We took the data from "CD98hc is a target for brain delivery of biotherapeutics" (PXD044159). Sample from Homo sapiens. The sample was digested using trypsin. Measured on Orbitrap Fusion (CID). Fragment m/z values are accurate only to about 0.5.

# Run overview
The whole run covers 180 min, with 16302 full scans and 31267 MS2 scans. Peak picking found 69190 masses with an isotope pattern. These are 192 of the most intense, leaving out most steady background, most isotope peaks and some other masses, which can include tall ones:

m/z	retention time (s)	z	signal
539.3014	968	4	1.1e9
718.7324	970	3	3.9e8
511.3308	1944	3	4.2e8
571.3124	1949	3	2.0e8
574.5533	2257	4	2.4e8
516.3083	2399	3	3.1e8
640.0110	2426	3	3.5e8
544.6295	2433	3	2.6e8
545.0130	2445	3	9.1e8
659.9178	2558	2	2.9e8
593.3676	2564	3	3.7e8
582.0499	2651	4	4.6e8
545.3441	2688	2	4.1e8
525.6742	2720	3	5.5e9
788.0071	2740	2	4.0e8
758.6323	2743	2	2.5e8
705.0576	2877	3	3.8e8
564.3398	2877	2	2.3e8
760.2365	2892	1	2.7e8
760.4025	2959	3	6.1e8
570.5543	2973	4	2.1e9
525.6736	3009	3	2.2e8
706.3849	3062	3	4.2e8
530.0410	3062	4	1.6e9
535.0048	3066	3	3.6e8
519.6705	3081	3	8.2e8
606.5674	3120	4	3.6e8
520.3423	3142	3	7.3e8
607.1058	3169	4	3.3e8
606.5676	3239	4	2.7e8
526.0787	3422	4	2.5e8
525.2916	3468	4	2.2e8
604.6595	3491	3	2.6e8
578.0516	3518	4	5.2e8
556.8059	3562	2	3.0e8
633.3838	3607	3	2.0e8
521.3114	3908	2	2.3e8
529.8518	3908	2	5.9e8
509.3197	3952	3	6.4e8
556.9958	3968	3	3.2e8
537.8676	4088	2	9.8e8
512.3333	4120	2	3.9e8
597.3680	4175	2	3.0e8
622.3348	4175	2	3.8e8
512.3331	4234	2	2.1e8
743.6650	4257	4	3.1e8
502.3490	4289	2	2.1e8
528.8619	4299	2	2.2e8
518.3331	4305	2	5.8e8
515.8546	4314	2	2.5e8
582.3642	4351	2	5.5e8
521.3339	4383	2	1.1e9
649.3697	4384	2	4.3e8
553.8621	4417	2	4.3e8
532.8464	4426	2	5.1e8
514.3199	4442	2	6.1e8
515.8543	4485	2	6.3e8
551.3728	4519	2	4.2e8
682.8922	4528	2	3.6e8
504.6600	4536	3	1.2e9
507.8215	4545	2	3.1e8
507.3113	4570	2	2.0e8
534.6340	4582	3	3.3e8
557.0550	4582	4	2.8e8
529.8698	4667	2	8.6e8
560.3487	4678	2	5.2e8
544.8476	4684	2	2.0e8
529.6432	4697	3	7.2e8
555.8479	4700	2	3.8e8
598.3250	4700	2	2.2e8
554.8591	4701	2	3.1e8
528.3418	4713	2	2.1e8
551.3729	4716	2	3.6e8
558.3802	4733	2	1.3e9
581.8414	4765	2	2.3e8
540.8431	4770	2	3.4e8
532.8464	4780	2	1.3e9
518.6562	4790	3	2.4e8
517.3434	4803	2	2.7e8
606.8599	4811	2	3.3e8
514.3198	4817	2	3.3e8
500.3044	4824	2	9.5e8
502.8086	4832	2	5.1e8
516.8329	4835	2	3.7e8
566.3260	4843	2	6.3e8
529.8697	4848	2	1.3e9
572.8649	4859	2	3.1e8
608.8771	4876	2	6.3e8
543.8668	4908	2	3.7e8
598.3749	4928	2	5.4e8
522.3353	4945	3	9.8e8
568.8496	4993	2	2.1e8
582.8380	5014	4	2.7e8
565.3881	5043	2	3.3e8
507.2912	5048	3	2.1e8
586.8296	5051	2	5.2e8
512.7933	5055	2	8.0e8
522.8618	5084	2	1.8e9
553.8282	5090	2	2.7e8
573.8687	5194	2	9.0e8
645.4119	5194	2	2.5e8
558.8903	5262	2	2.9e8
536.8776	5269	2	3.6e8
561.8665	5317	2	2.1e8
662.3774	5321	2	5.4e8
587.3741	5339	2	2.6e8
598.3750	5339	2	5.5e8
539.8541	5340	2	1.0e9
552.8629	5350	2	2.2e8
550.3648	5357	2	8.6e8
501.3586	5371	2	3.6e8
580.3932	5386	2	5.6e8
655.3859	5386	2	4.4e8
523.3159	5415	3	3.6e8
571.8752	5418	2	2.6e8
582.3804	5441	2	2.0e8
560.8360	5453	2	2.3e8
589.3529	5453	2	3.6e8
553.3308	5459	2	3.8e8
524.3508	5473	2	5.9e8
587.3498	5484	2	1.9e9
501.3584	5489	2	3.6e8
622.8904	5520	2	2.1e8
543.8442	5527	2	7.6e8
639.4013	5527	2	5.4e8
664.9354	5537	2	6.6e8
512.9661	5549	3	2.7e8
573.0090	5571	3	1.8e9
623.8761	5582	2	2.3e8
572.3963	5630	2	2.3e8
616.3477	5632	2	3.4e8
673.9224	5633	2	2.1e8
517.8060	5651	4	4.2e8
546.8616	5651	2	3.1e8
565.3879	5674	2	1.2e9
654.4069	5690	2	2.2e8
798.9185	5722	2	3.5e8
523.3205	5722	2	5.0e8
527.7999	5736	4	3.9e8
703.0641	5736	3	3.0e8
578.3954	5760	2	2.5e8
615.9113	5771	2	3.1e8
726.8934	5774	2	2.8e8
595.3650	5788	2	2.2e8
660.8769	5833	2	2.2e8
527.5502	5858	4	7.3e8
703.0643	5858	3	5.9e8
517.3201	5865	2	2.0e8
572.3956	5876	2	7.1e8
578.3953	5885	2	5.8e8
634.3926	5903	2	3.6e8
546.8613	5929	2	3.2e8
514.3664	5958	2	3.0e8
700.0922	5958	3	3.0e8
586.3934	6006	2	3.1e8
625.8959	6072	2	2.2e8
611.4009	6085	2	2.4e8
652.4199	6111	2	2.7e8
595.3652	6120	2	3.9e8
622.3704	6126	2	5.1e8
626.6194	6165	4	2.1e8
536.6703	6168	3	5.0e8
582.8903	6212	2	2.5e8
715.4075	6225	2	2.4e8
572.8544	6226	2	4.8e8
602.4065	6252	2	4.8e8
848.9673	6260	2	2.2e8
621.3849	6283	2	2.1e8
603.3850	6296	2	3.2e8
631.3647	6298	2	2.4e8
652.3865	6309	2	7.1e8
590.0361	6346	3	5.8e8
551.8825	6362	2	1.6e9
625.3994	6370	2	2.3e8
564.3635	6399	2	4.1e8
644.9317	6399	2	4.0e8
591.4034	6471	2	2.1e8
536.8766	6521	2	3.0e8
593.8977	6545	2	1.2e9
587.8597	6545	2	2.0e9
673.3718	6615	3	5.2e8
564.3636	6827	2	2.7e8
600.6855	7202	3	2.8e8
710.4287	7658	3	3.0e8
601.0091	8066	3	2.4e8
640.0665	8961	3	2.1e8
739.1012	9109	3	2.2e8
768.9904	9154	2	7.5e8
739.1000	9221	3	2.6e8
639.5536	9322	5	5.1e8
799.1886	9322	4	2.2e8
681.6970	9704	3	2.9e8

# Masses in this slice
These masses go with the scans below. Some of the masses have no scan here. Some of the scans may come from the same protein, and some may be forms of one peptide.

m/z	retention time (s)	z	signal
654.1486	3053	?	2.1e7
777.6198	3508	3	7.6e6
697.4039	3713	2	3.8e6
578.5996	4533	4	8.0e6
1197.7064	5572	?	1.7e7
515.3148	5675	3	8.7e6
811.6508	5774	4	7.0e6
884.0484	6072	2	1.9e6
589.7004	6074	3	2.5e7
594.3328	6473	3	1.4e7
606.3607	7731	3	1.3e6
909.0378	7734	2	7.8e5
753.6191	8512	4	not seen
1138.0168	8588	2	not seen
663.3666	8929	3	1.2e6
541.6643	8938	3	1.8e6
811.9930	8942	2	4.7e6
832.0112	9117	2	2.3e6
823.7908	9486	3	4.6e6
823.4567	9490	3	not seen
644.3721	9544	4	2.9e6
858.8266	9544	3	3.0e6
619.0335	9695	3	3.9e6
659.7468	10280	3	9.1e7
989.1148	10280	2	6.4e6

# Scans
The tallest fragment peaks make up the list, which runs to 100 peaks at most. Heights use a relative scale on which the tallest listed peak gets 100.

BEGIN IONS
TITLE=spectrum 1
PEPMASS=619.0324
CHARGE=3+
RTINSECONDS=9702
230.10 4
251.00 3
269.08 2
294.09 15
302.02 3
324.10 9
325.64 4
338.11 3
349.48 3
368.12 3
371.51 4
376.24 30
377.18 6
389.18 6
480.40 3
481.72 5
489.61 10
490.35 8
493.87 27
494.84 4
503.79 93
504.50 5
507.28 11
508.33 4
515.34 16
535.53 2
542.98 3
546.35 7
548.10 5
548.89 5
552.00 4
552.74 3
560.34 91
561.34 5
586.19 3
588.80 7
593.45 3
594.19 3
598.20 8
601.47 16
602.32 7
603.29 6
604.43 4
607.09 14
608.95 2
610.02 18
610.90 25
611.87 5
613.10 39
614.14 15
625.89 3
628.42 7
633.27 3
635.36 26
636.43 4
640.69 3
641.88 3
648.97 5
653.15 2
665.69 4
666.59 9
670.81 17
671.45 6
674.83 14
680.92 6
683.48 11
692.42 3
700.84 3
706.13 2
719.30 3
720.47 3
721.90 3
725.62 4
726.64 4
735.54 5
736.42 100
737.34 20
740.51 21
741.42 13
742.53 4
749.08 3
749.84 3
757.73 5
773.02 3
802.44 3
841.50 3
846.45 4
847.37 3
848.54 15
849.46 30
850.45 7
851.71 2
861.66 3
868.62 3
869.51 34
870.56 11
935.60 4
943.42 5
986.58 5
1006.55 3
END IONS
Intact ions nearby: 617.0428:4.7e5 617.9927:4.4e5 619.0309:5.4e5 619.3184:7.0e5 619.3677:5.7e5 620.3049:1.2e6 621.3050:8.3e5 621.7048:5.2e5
Candidate peptides:
* [TMT6plex]-VADLLQHITQMK[TMT6plex] (prob. 99%)
Protein: Receptor-type tyrosine-protein phosphatase mu (PTPRM, P28827) (or a close relative)
Fragment matches: y1 (376.24); y2 (507.28); y3 (635.36); y4 (736.42); y5 (849.46); y6 (986.58); y6²⁺ (493.87); y9²⁺ (670.81); b3 (515.34); b4 (628.42); b6 (869.51); b7 (1006.55); b7²⁺ (503.79); b8²⁺ (560.34); b9²⁺ (610.90); b10²⁺ (674.83); b11²⁺ (740.51); precursor-H2O³⁺ (613.10); y1 iso1 (377.18); y2 iso1 (508.33); y3 iso1 (636.43); y4 iso1 (737.34); y5 iso1 (850.45); b6 iso1 (870.56)

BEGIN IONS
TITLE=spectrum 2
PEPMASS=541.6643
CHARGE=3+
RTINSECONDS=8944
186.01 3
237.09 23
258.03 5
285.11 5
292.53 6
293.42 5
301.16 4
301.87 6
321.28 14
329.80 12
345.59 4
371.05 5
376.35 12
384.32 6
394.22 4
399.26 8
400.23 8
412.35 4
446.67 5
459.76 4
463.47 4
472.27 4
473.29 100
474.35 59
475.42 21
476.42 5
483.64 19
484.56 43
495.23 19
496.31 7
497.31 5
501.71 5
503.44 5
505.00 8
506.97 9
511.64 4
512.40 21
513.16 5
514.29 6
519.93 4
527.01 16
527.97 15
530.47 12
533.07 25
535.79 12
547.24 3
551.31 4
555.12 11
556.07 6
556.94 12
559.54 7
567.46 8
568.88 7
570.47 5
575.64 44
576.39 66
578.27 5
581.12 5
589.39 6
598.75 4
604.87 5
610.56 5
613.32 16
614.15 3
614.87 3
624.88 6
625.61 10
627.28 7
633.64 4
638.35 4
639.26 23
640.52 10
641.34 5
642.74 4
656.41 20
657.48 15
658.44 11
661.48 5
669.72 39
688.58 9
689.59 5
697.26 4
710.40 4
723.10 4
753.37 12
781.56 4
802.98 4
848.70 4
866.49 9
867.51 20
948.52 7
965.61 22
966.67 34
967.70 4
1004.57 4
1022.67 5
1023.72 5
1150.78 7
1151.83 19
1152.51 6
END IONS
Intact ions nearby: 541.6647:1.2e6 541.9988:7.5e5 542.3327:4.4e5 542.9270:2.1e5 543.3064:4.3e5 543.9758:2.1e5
Candidate peptides:
* WVLIGSPLVGQPK[TMT6plex] (prob. 99%)
Protein: Integrin alpha-1 (ITGA1, P56199)
Fragment matches: y1 (376.35); y2 (473.29); y4 (658.44); y4²⁺ (329.80); y7²⁺ (484.56); y10²⁺ (613.32); y11²⁺ (669.72); b3 (399.26); b4 (512.40); b6 (656.41); b7 (753.37); b8 (866.49); b9 (965.61); b9²⁺ (483.64); b10 (1022.67); b11 (1150.78); b11²⁺ (575.64); y4-H2O (640.52); b6-H2O (638.35); precursor-H2O³⁺ (535.79); y4-H2O iso1 (641.34)

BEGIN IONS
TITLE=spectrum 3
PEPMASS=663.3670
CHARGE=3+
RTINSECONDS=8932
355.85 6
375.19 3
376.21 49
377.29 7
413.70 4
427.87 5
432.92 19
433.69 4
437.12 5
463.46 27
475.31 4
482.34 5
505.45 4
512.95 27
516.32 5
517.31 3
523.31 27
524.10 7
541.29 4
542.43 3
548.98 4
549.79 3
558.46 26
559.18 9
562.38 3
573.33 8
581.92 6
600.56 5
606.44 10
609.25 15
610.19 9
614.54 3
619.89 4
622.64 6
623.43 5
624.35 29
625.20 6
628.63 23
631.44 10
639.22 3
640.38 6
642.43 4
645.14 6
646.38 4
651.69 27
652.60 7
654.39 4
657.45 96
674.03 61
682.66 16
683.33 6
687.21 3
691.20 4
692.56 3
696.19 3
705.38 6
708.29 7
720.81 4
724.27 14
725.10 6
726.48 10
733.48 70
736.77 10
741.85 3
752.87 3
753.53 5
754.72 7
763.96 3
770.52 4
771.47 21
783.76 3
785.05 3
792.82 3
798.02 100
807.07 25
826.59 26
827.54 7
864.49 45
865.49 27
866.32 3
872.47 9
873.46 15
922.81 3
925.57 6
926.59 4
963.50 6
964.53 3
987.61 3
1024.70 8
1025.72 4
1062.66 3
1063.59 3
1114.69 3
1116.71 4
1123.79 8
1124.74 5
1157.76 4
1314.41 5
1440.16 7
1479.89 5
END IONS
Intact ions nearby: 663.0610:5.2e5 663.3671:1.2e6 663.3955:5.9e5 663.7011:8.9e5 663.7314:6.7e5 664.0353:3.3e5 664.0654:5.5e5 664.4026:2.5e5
Candidate peptides:
* [TMT6plex]-TLNPAFNETFTFK[TMT6plex] (prob. 99%)
Protein: Synaptotagmin-2 (SYT2, Q8N9I0)
Fragment matches: y1 (376.21); y2 (523.31); y3 (624.35); y4 (771.47); y5 (872.47); b5 (726.48); b6 (873.46); b7 (987.61); b8²⁺ (559.18); b9²⁺ (609.25); b10²⁺ (682.66); b11²⁺ (733.48); b12²⁺ (807.07); y3-H2O (606.44); b3-NH3 (541.29); b10-H2O²⁺ (674.03); b11-H2O²⁺ (724.27); b12-H2O²⁺ (798.02); y7²⁺ or b3 (558.46); precursor-H2O³⁺ (657.45); y1 iso1 (377.29); y3 iso1 (625.20)

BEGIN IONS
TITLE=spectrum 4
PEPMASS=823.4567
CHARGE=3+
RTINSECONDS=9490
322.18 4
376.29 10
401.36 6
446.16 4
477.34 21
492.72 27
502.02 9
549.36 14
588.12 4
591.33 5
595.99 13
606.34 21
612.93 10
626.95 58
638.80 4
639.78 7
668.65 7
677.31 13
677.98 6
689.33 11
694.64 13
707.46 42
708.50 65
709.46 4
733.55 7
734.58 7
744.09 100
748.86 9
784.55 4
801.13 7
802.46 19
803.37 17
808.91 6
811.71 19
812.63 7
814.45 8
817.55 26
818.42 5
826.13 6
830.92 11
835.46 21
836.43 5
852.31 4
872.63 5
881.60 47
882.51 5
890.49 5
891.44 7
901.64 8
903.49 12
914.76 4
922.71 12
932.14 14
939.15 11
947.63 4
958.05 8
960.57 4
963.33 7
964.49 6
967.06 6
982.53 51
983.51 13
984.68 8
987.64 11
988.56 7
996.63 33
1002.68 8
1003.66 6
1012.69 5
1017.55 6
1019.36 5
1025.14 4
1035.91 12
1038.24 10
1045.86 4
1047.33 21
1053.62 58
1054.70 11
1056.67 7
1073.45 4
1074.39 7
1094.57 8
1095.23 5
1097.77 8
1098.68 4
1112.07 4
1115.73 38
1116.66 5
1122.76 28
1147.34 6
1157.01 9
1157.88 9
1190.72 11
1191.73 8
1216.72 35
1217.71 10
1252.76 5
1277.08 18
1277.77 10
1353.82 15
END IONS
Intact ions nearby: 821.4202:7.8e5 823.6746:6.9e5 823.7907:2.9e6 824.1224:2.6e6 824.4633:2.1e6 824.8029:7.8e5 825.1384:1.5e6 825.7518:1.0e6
Candidate peptides:
* [TMT6plex]-QSPFLVTLHYAFQTETK[TMT6plex] (prob. 99%)
Protein: Ribosomal protein S6 kinase alpha-5 (RPS6KA5, O75582)
Fragment matches: y1 (376.29); y2 (477.34); y3 (606.34); y4 (707.46); y5 (835.46); y6 (982.53); y7 (1053.62); y8 (1216.72); y9 (1353.82); y9²⁺ (677.31); y13²⁺ (890.49); y15²⁺ (1012.69); b4 (689.33); b5 (802.46); b6 (901.64); b7 (1002.68); b7²⁺ (502.02); b8 (1115.73); b9 (1252.76); b9²⁺ (626.95); b10²⁺ (708.50); b11²⁺ (744.09); b13²⁺ (881.60); b14²⁺ (932.14); b15²⁺ (996.63); b8-H2O²⁺ (549.36); b15-H2O²⁺ (987.64); b16-H2O²⁺ (1038.24); b16²⁺ or y16-H2O²⁺ (1047.33); y5 iso1 (836.43); y6 iso1 (983.51); b7 iso1 (1003.66); y7 iso1 (1054.70); b8 iso1 (1116.66); y8 iso1 (1217.71)

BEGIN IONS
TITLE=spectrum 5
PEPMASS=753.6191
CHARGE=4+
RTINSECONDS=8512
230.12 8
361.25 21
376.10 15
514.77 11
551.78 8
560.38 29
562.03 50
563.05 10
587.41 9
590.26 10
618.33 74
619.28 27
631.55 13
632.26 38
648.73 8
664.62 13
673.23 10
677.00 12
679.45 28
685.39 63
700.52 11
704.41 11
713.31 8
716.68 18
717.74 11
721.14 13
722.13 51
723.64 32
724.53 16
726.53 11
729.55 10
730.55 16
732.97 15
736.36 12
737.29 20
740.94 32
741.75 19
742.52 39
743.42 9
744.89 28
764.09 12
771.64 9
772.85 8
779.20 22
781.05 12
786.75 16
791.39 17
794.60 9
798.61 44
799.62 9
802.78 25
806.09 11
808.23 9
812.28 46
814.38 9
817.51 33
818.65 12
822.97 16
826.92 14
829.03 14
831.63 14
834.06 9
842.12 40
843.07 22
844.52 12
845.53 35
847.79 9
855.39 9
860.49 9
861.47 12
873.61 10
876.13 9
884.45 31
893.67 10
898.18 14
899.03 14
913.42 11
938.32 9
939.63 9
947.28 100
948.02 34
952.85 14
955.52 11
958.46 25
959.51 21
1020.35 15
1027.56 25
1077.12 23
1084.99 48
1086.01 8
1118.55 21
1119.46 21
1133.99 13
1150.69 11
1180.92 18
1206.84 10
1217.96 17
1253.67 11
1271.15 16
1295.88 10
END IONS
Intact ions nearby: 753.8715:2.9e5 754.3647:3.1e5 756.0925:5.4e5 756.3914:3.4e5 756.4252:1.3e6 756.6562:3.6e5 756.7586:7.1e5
Candidate peptides:
* [TMT6plex]-MPC[Carbamidomethyl]PQ[Deamidated]DC[Carbamidomethyl]PISLHELMIHC[Carbamidomethyl]WK[TMT6plex] (prob. 25%)
* [TMT6plex]-MPC[Carbamidomethyl]PQDC[Carbamidomethyl]PISLHELMIHC[Carbamidomethyl]WK[TMT6plex] via the M+1 peak (prob. 20%)
The extra dalton could be deamidation or an isotope peak.
Protein: Tyrosine-protein kinase Fyn (FYN, P06241), if the peptide is right
Fragment matches for the first candidate: y1 (376.10); y2 (562.03); y3 (722.13); y11²⁺ (842.12); y13²⁺ (947.28); y15²⁺ (1084.99); y15³⁺ (723.64); y19³⁺ (884.45); b3 (618.33); b15²⁺ (1020.35); b16²⁺ (1077.12); b18³⁺ (817.51); y10²⁺ or y17³⁺ (798.61); b13²⁺ or y12²⁺ (898.18); y2 iso1 (563.05); b3 iso1 (619.28)

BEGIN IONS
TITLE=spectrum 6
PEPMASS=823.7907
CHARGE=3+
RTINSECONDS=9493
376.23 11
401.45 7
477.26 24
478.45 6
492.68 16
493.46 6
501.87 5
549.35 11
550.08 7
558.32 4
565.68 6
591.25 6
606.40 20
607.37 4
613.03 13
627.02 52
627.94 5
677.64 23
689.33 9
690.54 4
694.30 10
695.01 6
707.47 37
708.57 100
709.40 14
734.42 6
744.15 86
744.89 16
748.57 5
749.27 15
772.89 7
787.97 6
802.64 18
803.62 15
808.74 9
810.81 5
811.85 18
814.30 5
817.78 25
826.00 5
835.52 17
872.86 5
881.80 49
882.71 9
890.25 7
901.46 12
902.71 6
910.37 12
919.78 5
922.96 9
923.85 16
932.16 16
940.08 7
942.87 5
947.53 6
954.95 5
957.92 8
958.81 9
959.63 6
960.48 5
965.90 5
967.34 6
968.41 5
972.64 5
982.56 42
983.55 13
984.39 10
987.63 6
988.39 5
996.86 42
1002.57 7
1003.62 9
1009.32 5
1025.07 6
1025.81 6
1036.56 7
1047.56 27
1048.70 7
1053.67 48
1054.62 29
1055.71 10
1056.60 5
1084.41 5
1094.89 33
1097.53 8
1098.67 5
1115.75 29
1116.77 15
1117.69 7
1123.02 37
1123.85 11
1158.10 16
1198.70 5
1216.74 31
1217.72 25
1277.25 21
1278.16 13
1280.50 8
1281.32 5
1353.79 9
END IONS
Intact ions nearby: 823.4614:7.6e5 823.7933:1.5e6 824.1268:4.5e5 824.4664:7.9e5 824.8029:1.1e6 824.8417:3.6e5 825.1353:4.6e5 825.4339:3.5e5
Candidate peptides:
* [TMT6plex]-QSPFLVTLHYAFQTETK[TMT6plex] via the M+1 peak (prob. 98%)
Protein: Ribosomal protein S6 kinase alpha-5 (RPS6KA5, O75582)
Fragment matches: y1 (376.23); y2 (477.26); y3 (606.40); y4 (707.47); y5 (835.52); y6 (982.56); y7 (1053.67); y8 (1216.74); y9 (1353.79); y9²⁺ (677.64); b5 (802.64); b6 (901.46); b7 (1002.57); b8 (1115.75); b9²⁺ (627.02); b10²⁺ (708.57); b11²⁺ (744.15); b13²⁺ (881.80); b14²⁺ (932.16); b15²⁺ (996.86); y7-NH3 (1036.56); y8-H2O (1198.70); y15-H2O²⁺ (1003.62); b8-H2O²⁺ (549.35); b12-H2O²⁺ (808.74); y2 iso1 (478.45); y3 iso1 (607.37); y6 iso1 (983.55); y7 iso1 (1054.62); b8 iso1 (1116.77); y8 iso1 (1217.72)

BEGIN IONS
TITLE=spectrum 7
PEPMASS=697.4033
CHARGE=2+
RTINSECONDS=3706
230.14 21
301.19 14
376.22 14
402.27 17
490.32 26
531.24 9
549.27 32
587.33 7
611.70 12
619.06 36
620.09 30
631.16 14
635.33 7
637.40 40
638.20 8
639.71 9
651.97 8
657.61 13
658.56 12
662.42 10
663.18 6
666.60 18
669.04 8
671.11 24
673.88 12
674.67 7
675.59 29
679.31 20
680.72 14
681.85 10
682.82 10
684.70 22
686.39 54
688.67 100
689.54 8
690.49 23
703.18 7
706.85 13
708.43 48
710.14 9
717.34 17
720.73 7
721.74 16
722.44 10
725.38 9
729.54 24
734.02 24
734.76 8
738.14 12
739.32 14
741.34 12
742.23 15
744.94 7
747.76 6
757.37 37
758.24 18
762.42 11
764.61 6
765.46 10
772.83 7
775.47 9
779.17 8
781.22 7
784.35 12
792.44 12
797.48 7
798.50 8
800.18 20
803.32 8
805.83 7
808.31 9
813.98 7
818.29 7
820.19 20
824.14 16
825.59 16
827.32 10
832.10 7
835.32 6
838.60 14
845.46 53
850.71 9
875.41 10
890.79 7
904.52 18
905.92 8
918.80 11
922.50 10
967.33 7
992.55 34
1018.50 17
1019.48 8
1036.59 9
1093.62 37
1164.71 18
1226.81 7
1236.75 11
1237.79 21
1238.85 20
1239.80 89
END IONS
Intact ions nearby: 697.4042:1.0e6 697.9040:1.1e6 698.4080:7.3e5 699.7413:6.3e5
Candidate peptides:
* [TMT6plex]-ATFHAFNK[TMT6plex] (prob. 99%)
Protein: Ribosomal protein S6 kinase alpha-5 (RPS6KA5, O75582)
Fragment matches: y1 (376.22); y2 (490.32); y3 (637.40); y4 (708.43); y5 (845.46); y6 (992.55); y7 (1093.62); b1 (301.19); b2 (402.27); b3 (549.27); b4 (686.39); b5 (757.37); b6 (904.52); b7 (1018.50); b3-H2O (531.24); b5-H2O (739.32); precursor-H2O²⁺ (688.67); y3 iso1 (638.20); b5 iso1 (758.24); b7 iso1 (1019.48)

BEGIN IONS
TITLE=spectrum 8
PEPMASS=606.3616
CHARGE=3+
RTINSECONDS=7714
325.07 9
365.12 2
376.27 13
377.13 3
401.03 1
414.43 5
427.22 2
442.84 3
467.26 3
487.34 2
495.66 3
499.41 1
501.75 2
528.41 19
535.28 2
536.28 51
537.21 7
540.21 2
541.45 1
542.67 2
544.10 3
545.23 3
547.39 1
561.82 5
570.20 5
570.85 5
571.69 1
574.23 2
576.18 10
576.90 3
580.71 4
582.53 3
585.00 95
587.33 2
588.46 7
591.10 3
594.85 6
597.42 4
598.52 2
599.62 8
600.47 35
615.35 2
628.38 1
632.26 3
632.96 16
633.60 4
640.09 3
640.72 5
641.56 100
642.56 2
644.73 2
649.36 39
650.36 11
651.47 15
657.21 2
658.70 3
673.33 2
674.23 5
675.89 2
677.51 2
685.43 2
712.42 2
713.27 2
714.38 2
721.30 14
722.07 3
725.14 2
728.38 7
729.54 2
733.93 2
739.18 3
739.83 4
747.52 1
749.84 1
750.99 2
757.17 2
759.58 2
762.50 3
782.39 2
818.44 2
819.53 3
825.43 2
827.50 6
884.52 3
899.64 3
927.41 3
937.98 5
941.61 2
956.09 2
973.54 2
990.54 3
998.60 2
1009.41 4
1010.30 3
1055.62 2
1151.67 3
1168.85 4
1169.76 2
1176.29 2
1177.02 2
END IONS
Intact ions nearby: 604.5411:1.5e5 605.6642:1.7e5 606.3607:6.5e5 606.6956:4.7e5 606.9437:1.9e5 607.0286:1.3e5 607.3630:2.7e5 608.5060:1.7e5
Candidate peptides:
* [TMT6plex]-SANILVGNGLIC[Carbamidomethyl]K[TMT6plex] (prob. 99%)
Protein: Tyrosine-protein kinase Fyn (FYN, P06241)
Fragment matches: y1 (376.27); y2 (536.28); y3 (649.36); y3²⁺ (325.07); y4 (762.50); y5 (819.53); y6²⁺ (467.26); y7 (990.54); b5 (728.38); b6 (827.50); b7 (884.52); b8 (998.60); b9 (1055.62); b9²⁺ (528.41); b10²⁺ (585.00); b11²⁺ (641.56); b12²⁺ (721.30); b10-H2O²⁺ or b10-NH3²⁺ (576.18); precursor-H2O³⁺ (600.47); y1 iso1 (377.13); y2 iso1 (537.21); y3 iso1 (650.36); b5 iso1 (729.54)

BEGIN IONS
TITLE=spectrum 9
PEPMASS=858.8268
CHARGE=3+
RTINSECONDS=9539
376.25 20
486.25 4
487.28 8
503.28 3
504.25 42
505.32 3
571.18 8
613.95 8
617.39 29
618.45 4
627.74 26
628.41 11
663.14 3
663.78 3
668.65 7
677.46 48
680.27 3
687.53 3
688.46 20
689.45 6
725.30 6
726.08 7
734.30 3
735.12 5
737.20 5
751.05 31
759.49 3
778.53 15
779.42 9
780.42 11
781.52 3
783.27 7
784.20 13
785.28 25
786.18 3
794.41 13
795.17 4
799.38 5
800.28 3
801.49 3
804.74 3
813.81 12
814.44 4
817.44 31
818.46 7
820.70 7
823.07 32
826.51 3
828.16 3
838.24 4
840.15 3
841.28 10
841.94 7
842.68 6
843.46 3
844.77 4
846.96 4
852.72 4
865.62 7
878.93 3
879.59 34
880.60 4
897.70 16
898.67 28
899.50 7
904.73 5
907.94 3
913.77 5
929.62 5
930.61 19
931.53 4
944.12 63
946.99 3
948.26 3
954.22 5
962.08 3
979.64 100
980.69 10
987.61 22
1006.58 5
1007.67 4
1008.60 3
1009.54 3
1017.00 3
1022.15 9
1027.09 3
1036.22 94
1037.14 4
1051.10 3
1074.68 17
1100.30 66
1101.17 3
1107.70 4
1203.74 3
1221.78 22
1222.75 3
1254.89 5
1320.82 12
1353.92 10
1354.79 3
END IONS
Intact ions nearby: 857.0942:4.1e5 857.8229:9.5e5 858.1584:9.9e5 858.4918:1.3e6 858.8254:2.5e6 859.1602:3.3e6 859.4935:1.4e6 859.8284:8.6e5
Candidate peptides:
* [TMT6plex]-TIVHYSPNLVFSGIEAIQK[TMT6plex] (prob. 99%)
Protein: Integrin alpha-1 (ITGA1, P56199)
Fragment matches: y1 (376.25); y2 (504.25); y3 (617.39); y4 (688.46); y5 (817.44); y6 (930.61); y7 (987.61); y8 (1074.68); y9 (1221.78); y10 (1320.82); b8²⁺ (571.18); b9²⁺ (627.74); b10 (1353.92); b10²⁺ (677.46); b11²⁺ (751.05); b12²⁺ (794.41); b14²⁺ (879.59); b15²⁺ (944.12); b16²⁺ (979.64); b17²⁺ (1036.22); b18²⁺ (1100.30); y2-NH3 (487.28); b7-H2O (1009.54); b13²⁺ or y13²⁺ (823.07); y2 iso1 (505.32); y3 iso1 (618.45); y4 iso1 (689.45); y5 iso1 (818.46); y6 iso1 (931.53); y9 iso1 (1222.75); b10 iso1 (1354.79)

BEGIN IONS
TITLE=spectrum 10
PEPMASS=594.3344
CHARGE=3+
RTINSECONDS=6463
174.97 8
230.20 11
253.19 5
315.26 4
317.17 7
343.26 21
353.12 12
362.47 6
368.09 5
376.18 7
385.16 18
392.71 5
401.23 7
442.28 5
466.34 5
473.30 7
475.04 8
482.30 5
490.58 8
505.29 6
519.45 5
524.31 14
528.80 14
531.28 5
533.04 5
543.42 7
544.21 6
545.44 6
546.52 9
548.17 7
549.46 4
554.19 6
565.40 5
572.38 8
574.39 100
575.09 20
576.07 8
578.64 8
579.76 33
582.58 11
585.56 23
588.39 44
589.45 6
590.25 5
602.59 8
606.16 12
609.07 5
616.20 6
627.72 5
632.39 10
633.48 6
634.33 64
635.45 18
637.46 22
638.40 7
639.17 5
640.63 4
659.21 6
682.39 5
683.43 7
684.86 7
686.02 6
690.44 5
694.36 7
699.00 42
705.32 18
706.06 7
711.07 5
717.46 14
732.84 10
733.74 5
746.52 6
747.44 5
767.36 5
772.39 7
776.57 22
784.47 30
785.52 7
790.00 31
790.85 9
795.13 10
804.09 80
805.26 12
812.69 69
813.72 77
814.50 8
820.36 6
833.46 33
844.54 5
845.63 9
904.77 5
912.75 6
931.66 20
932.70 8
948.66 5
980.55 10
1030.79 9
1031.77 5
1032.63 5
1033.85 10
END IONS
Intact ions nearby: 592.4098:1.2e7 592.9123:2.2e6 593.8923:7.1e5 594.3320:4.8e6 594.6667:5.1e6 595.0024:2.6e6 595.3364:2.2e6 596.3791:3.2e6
Candidate peptides:
* [TMT6plex]-STSEAQFFLRPLR (prob. 99%)
Protein: Contactin-associated protein 1 (CNTNAP1, P78357)
Fragment matches: y1 (174.97); y3 (385.16); y7 (948.66); y9²⁺ (574.39); y11²⁺ (682.39); y12²⁺ (732.84); b1 (317.17); b3 (505.29); b4 (634.33); b5 (705.32); b6 (833.46); b7 (980.55); b10²⁺ (699.00); b12²⁺ (804.09); y4-NH3 (524.31); y5-NH3 (637.46); y6-NH3 (784.47); b12-H2O²⁺ (795.13); precursor-H2O³⁺ (588.39); b4 iso1 (635.45); y5-NH3 iso1 (638.40); y6-NH3 iso1 (785.52)

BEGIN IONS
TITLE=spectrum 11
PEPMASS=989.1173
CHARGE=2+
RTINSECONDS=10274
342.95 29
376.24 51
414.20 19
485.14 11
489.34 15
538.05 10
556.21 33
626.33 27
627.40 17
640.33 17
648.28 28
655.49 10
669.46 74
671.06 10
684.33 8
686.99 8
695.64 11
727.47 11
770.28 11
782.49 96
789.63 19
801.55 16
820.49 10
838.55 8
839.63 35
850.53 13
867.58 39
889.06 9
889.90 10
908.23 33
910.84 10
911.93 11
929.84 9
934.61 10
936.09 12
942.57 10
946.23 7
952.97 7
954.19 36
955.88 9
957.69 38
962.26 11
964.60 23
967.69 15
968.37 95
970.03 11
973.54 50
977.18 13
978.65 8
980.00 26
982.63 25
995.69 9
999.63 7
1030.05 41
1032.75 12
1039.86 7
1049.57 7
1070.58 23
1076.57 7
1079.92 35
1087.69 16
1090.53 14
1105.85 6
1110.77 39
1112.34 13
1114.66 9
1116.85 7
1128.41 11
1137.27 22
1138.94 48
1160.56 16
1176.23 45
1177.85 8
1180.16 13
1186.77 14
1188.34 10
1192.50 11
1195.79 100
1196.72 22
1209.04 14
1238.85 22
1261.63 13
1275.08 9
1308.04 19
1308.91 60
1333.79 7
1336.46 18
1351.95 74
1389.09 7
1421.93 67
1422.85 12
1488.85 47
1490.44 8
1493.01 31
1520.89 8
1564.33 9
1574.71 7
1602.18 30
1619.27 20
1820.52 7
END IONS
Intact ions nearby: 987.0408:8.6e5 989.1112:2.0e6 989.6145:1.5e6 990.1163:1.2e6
Candidate peptides:
* [TMT6plex]-LAAAILGGVDQIHIK[TMT6plex] (prob. 99%)
Protein: RNA 2'-O-methyltransferase FBLL1 (FBLL1, A6NHQ2) (or a close relative)
Fragment matches: y1 (376.24); y2 (489.34); y3 (626.33); y5 (867.58); y6 (982.63); y8 (1138.94); y9 (1195.79); y10 (1308.91); y11 (1421.93); y12 (1493.01); b2 (414.20); b3 (485.14); b4 (556.21); b5 (669.46); b7 (839.63); b9 (995.69); b10 (1110.77); b11 (1238.85); b12 (1351.95); b13 (1488.85); b14 (1602.18); y5-NH3 (850.53); y6-H2O (964.60); y9-H2O (1177.85); b12-H2O (1333.79); b6 or y13²⁺ (782.49); precursor-H2O²⁺ (980.00); y9 iso1 (1196.72); y11 iso1 (1422.85)

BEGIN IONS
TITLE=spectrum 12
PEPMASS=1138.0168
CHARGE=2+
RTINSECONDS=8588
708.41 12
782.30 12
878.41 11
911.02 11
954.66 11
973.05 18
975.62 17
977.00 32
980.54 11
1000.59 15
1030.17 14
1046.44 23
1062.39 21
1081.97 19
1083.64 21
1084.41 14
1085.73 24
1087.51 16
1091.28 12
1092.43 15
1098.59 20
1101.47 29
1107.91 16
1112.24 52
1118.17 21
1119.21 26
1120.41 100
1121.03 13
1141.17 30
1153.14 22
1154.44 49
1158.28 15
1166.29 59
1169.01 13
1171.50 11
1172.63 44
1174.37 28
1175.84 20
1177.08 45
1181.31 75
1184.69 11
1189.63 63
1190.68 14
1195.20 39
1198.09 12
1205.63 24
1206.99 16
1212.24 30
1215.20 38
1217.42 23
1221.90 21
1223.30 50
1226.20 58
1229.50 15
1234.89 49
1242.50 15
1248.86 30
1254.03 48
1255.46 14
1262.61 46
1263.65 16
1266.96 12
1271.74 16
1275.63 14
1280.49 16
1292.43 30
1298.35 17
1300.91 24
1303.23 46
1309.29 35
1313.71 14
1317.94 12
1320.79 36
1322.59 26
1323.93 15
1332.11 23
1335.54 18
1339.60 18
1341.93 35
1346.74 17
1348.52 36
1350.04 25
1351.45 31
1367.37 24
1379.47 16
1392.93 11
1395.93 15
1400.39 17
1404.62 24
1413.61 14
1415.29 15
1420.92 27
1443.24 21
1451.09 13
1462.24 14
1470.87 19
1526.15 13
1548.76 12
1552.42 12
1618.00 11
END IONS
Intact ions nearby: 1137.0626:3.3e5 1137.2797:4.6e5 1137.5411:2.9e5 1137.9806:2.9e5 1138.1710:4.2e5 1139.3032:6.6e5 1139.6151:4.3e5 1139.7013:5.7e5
Candidate peptides: unassigned

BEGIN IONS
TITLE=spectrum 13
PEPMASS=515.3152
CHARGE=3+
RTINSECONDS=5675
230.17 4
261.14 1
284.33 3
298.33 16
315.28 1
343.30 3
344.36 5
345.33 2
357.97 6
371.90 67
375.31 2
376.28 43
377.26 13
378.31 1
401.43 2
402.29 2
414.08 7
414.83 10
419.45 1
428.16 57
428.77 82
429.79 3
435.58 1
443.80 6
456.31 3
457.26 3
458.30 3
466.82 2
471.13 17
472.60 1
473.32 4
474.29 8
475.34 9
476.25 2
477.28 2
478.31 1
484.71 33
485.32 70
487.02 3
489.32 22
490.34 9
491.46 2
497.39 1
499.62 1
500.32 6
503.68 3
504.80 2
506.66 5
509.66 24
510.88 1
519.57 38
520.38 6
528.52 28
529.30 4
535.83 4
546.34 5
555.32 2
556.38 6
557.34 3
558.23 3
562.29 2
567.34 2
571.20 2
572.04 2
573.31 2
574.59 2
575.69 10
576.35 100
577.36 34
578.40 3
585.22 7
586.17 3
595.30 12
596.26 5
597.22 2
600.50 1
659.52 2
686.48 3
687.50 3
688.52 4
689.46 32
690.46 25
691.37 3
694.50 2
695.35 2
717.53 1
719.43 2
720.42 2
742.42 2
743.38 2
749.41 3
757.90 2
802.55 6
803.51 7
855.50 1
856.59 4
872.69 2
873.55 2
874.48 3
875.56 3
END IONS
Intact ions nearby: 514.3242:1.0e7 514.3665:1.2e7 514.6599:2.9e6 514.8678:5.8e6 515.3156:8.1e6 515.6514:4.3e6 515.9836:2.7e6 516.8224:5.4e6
Candidate peptides:
* [TMT6plex]-NGGHFLISIK[TMT6plex] (prob. 99%)
Protein: RNA 2'-O-methyltransferase FBLL1 (FBLL1, A6NHQ2)
Fragment matches: y1 (376.28); y2 (489.32); y3 (576.35); y4 (689.46); y5 (802.55); y6²⁺ (475.34); b4 (595.30); b4²⁺ (298.33); b5 (742.42); b5²⁺ (371.90); b6²⁺ (428.16); b7²⁺ (484.71); b8²⁺ (528.52); precursor-H2O³⁺ (509.66); y1 iso1 (377.26); y2 iso1 (490.34); y3 iso1 (577.36); b4 iso1 (596.26)

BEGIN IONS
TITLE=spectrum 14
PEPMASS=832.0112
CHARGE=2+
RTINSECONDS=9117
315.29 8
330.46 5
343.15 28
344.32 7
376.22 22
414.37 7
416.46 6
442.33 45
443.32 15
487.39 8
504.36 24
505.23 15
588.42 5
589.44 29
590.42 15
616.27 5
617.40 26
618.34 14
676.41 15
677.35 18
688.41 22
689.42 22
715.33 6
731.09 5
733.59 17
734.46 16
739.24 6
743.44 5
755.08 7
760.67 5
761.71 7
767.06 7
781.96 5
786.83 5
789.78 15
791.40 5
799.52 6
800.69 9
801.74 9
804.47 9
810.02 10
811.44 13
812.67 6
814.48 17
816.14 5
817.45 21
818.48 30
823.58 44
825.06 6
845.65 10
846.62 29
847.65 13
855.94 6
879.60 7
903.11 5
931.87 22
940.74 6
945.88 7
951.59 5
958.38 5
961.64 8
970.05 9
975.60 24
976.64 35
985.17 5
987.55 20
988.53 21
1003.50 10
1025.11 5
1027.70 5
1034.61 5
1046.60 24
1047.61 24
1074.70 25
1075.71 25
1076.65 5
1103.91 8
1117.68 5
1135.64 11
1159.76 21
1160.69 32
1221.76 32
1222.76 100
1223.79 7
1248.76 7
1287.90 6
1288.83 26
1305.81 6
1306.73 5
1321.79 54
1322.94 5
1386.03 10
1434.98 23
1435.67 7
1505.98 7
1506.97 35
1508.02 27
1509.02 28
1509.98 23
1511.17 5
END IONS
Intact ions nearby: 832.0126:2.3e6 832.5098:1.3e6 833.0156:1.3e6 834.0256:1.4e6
Relative to scan 9, this peptide measures about 911.45 Da lighter. Shared peaks include that scan's y1, y2, y3, y4, y5, y7, y8 and y9. Shifted by that mass: that scan's b10 to 442.33 (b2 here).
Candidate peptides:
* [TMT6plex]-LVFSGIEAIQK[TMT6plex] (prob. 99%)
Protein: Integrin alpha-1 (ITGA1, P56199)
Fragment matches: y1 (376.22); y2 (504.36); y3 (617.40); y4 (688.41); y5 (817.45); y7 (987.55); y8 (1074.70); y9 (1221.76); b1 (343.15); b2 (442.33); b3 (589.44); b4 (676.41); b5 (733.59); b6 (846.62); b7 (975.60); b8 (1046.60); b9 (1159.76); b10 (1287.90); y2-NH3 (487.39); y5-H2O (799.52); a1 (315.29); a2 (414.37); b2 iso1 (443.32); b6 iso1 (847.65)

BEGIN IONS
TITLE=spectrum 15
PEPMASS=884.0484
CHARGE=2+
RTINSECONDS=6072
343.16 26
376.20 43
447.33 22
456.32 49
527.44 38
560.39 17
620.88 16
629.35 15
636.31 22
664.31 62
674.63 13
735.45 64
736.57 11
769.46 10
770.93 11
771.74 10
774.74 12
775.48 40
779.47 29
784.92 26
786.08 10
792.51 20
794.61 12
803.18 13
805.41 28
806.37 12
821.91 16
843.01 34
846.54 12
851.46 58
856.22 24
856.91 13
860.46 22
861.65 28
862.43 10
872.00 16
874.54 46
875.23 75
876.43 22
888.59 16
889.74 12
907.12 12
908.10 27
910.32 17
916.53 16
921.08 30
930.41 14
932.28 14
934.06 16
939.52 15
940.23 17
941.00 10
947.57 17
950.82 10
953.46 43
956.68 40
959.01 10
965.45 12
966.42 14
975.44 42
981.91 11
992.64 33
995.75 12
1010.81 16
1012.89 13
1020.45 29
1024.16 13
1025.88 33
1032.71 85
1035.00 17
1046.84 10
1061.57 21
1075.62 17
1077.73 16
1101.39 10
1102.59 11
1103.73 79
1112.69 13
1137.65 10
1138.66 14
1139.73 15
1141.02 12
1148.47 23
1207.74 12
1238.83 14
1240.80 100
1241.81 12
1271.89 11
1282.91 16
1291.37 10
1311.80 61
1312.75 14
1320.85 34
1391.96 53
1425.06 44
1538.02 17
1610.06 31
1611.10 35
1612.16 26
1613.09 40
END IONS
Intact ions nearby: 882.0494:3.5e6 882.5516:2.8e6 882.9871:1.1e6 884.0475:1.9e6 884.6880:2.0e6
Candidate peptides:
* [TMT6plex]-LIAHAGSLTNLAK[TMT6plex] (prob. 99%)
Protein: Nucleolar protein 56 (NOP56, O00567)
Fragment matches: y1 (376.20); y2 (447.33); y3 (560.39); y4 (674.63); y5 (775.48); y6 (888.59); y7 (975.44); y8 (1032.71); y9 (1103.73); y10 (1240.80); y10²⁺ (620.88); y11 (1311.80); y12 (1425.06); b1 (343.16); b2 (456.32); b3 (527.44); b4 (664.31); b5 (735.45); b6 (792.51); b8 (992.64); b10 (1207.74); b11 (1320.85); b12 (1391.96); b7-H2O (861.65); b9-H2O (1075.62); precursor-H2O²⁺ (875.23); b5 iso1 (736.57); y10 iso1 (1241.81); y11 iso1 (1312.75)

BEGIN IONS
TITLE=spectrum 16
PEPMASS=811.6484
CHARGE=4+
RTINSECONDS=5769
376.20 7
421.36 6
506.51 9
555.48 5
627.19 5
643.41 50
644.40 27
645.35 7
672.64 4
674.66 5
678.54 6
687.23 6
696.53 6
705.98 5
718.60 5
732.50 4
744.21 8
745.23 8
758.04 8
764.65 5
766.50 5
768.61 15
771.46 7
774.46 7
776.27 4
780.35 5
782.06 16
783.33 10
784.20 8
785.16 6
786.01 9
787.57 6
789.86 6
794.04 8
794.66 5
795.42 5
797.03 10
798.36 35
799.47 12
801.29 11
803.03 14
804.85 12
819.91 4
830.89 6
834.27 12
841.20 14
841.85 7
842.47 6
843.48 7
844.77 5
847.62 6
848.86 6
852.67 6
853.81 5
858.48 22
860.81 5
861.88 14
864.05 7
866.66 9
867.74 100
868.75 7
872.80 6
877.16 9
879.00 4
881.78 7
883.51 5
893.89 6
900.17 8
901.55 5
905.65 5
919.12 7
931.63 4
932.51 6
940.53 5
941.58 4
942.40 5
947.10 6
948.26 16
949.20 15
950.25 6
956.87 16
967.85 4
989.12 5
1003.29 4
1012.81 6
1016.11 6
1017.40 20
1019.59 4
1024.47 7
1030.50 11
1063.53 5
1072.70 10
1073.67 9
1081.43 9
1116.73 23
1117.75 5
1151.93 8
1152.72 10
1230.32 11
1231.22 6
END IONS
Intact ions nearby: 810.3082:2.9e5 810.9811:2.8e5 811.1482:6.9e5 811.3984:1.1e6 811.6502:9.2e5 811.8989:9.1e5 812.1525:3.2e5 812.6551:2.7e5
Candidate peptides:
* [TMT6plex]-GPNGASAGVAAQHSQCFAAWYGHCPGLK[TMT6plex] (prob. 90%)
Protein: Pyruvate dehydrogenase E1 component subunit beta, mitochondrial (PDHB, P11177)
Fragment matches: y1 (376.20); y4 (643.41); y6 (883.51); y16²⁺ (1017.40); y17²⁺ (1081.43); b10²⁺ (506.51); b15²⁺ (782.06); y17-H2O²⁺ (1072.70); b24³⁺ or y23-H2O³⁺ (867.74); y19²⁺ or b21²⁺ (1152.72); y4 iso1 (644.40)

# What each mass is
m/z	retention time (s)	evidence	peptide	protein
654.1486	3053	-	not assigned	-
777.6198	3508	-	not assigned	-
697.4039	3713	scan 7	[TMT6plex]-ATFHAFNK[TMT6plex]	RPS6KA5
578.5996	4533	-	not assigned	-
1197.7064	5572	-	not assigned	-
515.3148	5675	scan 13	[TMT6plex]-NGGHFLISIK[TMT6plex]	FBLL1
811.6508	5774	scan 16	[TMT6plex]-GPNGASAGVAAQHSQCFAAWYGHCPGLK[TMT6plex]	PDHB
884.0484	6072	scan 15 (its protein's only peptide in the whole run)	[TMT6plex]-LIAHAGSLTNLAK[TMT6plex]	NOP56 (rests on one peptide)
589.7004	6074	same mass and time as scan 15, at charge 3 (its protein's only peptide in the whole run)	[TMT6plex]-LIAHAGSLTNLAK[TMT6plex]	NOP56 (rests on one peptide)
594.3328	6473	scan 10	[TMT6plex]-STSEAQFFLRPLR	CNTNAP1
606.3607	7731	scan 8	[TMT6plex]-SANILVGNGLIC[Carbamidomethyl]K[TMT6plex]	FYN
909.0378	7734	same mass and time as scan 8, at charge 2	[TMT6plex]-SANILVGNGLIC[Carbamidomethyl]K[TMT6plex]	FYN
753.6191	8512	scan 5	[TMT6plex]-MPC[Carbamidomethyl]PQ[Deamidated]DC[Carbamidomethyl]PISLHELMIHC[Carbamidomethyl]WK[TMT6plex] (only a guess)	FYN, if the peptide is right
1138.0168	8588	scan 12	not assigned	-
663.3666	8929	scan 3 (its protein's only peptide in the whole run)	[TMT6plex]-TLNPAFNETFTFK[TMT6plex]	SYT2 (rests on one peptide)
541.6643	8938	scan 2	WVLIGSPLVGQPK[TMT6plex]	ITGA1
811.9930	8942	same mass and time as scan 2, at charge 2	WVLIGSPLVGQPK[TMT6plex]	ITGA1
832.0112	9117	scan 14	[TMT6plex]-LVFSGIEAIQK[TMT6plex]	ITGA1
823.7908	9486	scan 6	[TMT6plex]-QSPFLVTLHYAFQTETK[TMT6plex] via the M+1 peak	RPS6KA5
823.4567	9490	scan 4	[TMT6plex]-QSPFLVTLHYAFQTETK[TMT6plex]	RPS6KA5
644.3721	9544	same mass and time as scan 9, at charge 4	[TMT6plex]-TIVHYSPNLVFSGIEAIQK[TMT6plex]	ITGA1
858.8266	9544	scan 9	[TMT6plex]-TIVHYSPNLVFSGIEAIQK[TMT6plex]	ITGA1
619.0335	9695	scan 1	[TMT6plex]-VADLLQHITQMK[TMT6plex]	PTPRM (or a close relative)
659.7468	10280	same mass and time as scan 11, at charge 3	[TMT6plex]-LAAAILGGVDQIHIK[TMT6plex]	FBLL1 (or a close relative)
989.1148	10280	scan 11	[TMT6plex]-LAAAILGGVDQIHIK[TMT6plex]	FBLL1 (or a close relative)

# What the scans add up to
- Scans 2, 9 and 14: 3 peptides of Integrin alpha-1 (ITGA1, P56199). These scans cover residues 61-73 and 857-875 of its 1179 residues.
- Scans 4, 6 and 7: 2 peptides of Ribosomal protein S6 kinase alpha-5 (RPS6KA5, O75582). These scans cover residues 110-126 and 717-724 of its 802 residues.
- Scans 11 and 13: 2 peptides of RNA 2'-O-methyltransferase FBLL1 (FBLL1, A6NHQ2). These scans cover residues 156-170 and 268-277 of its 334 residues. 1 of the peptides could also come from a close relative.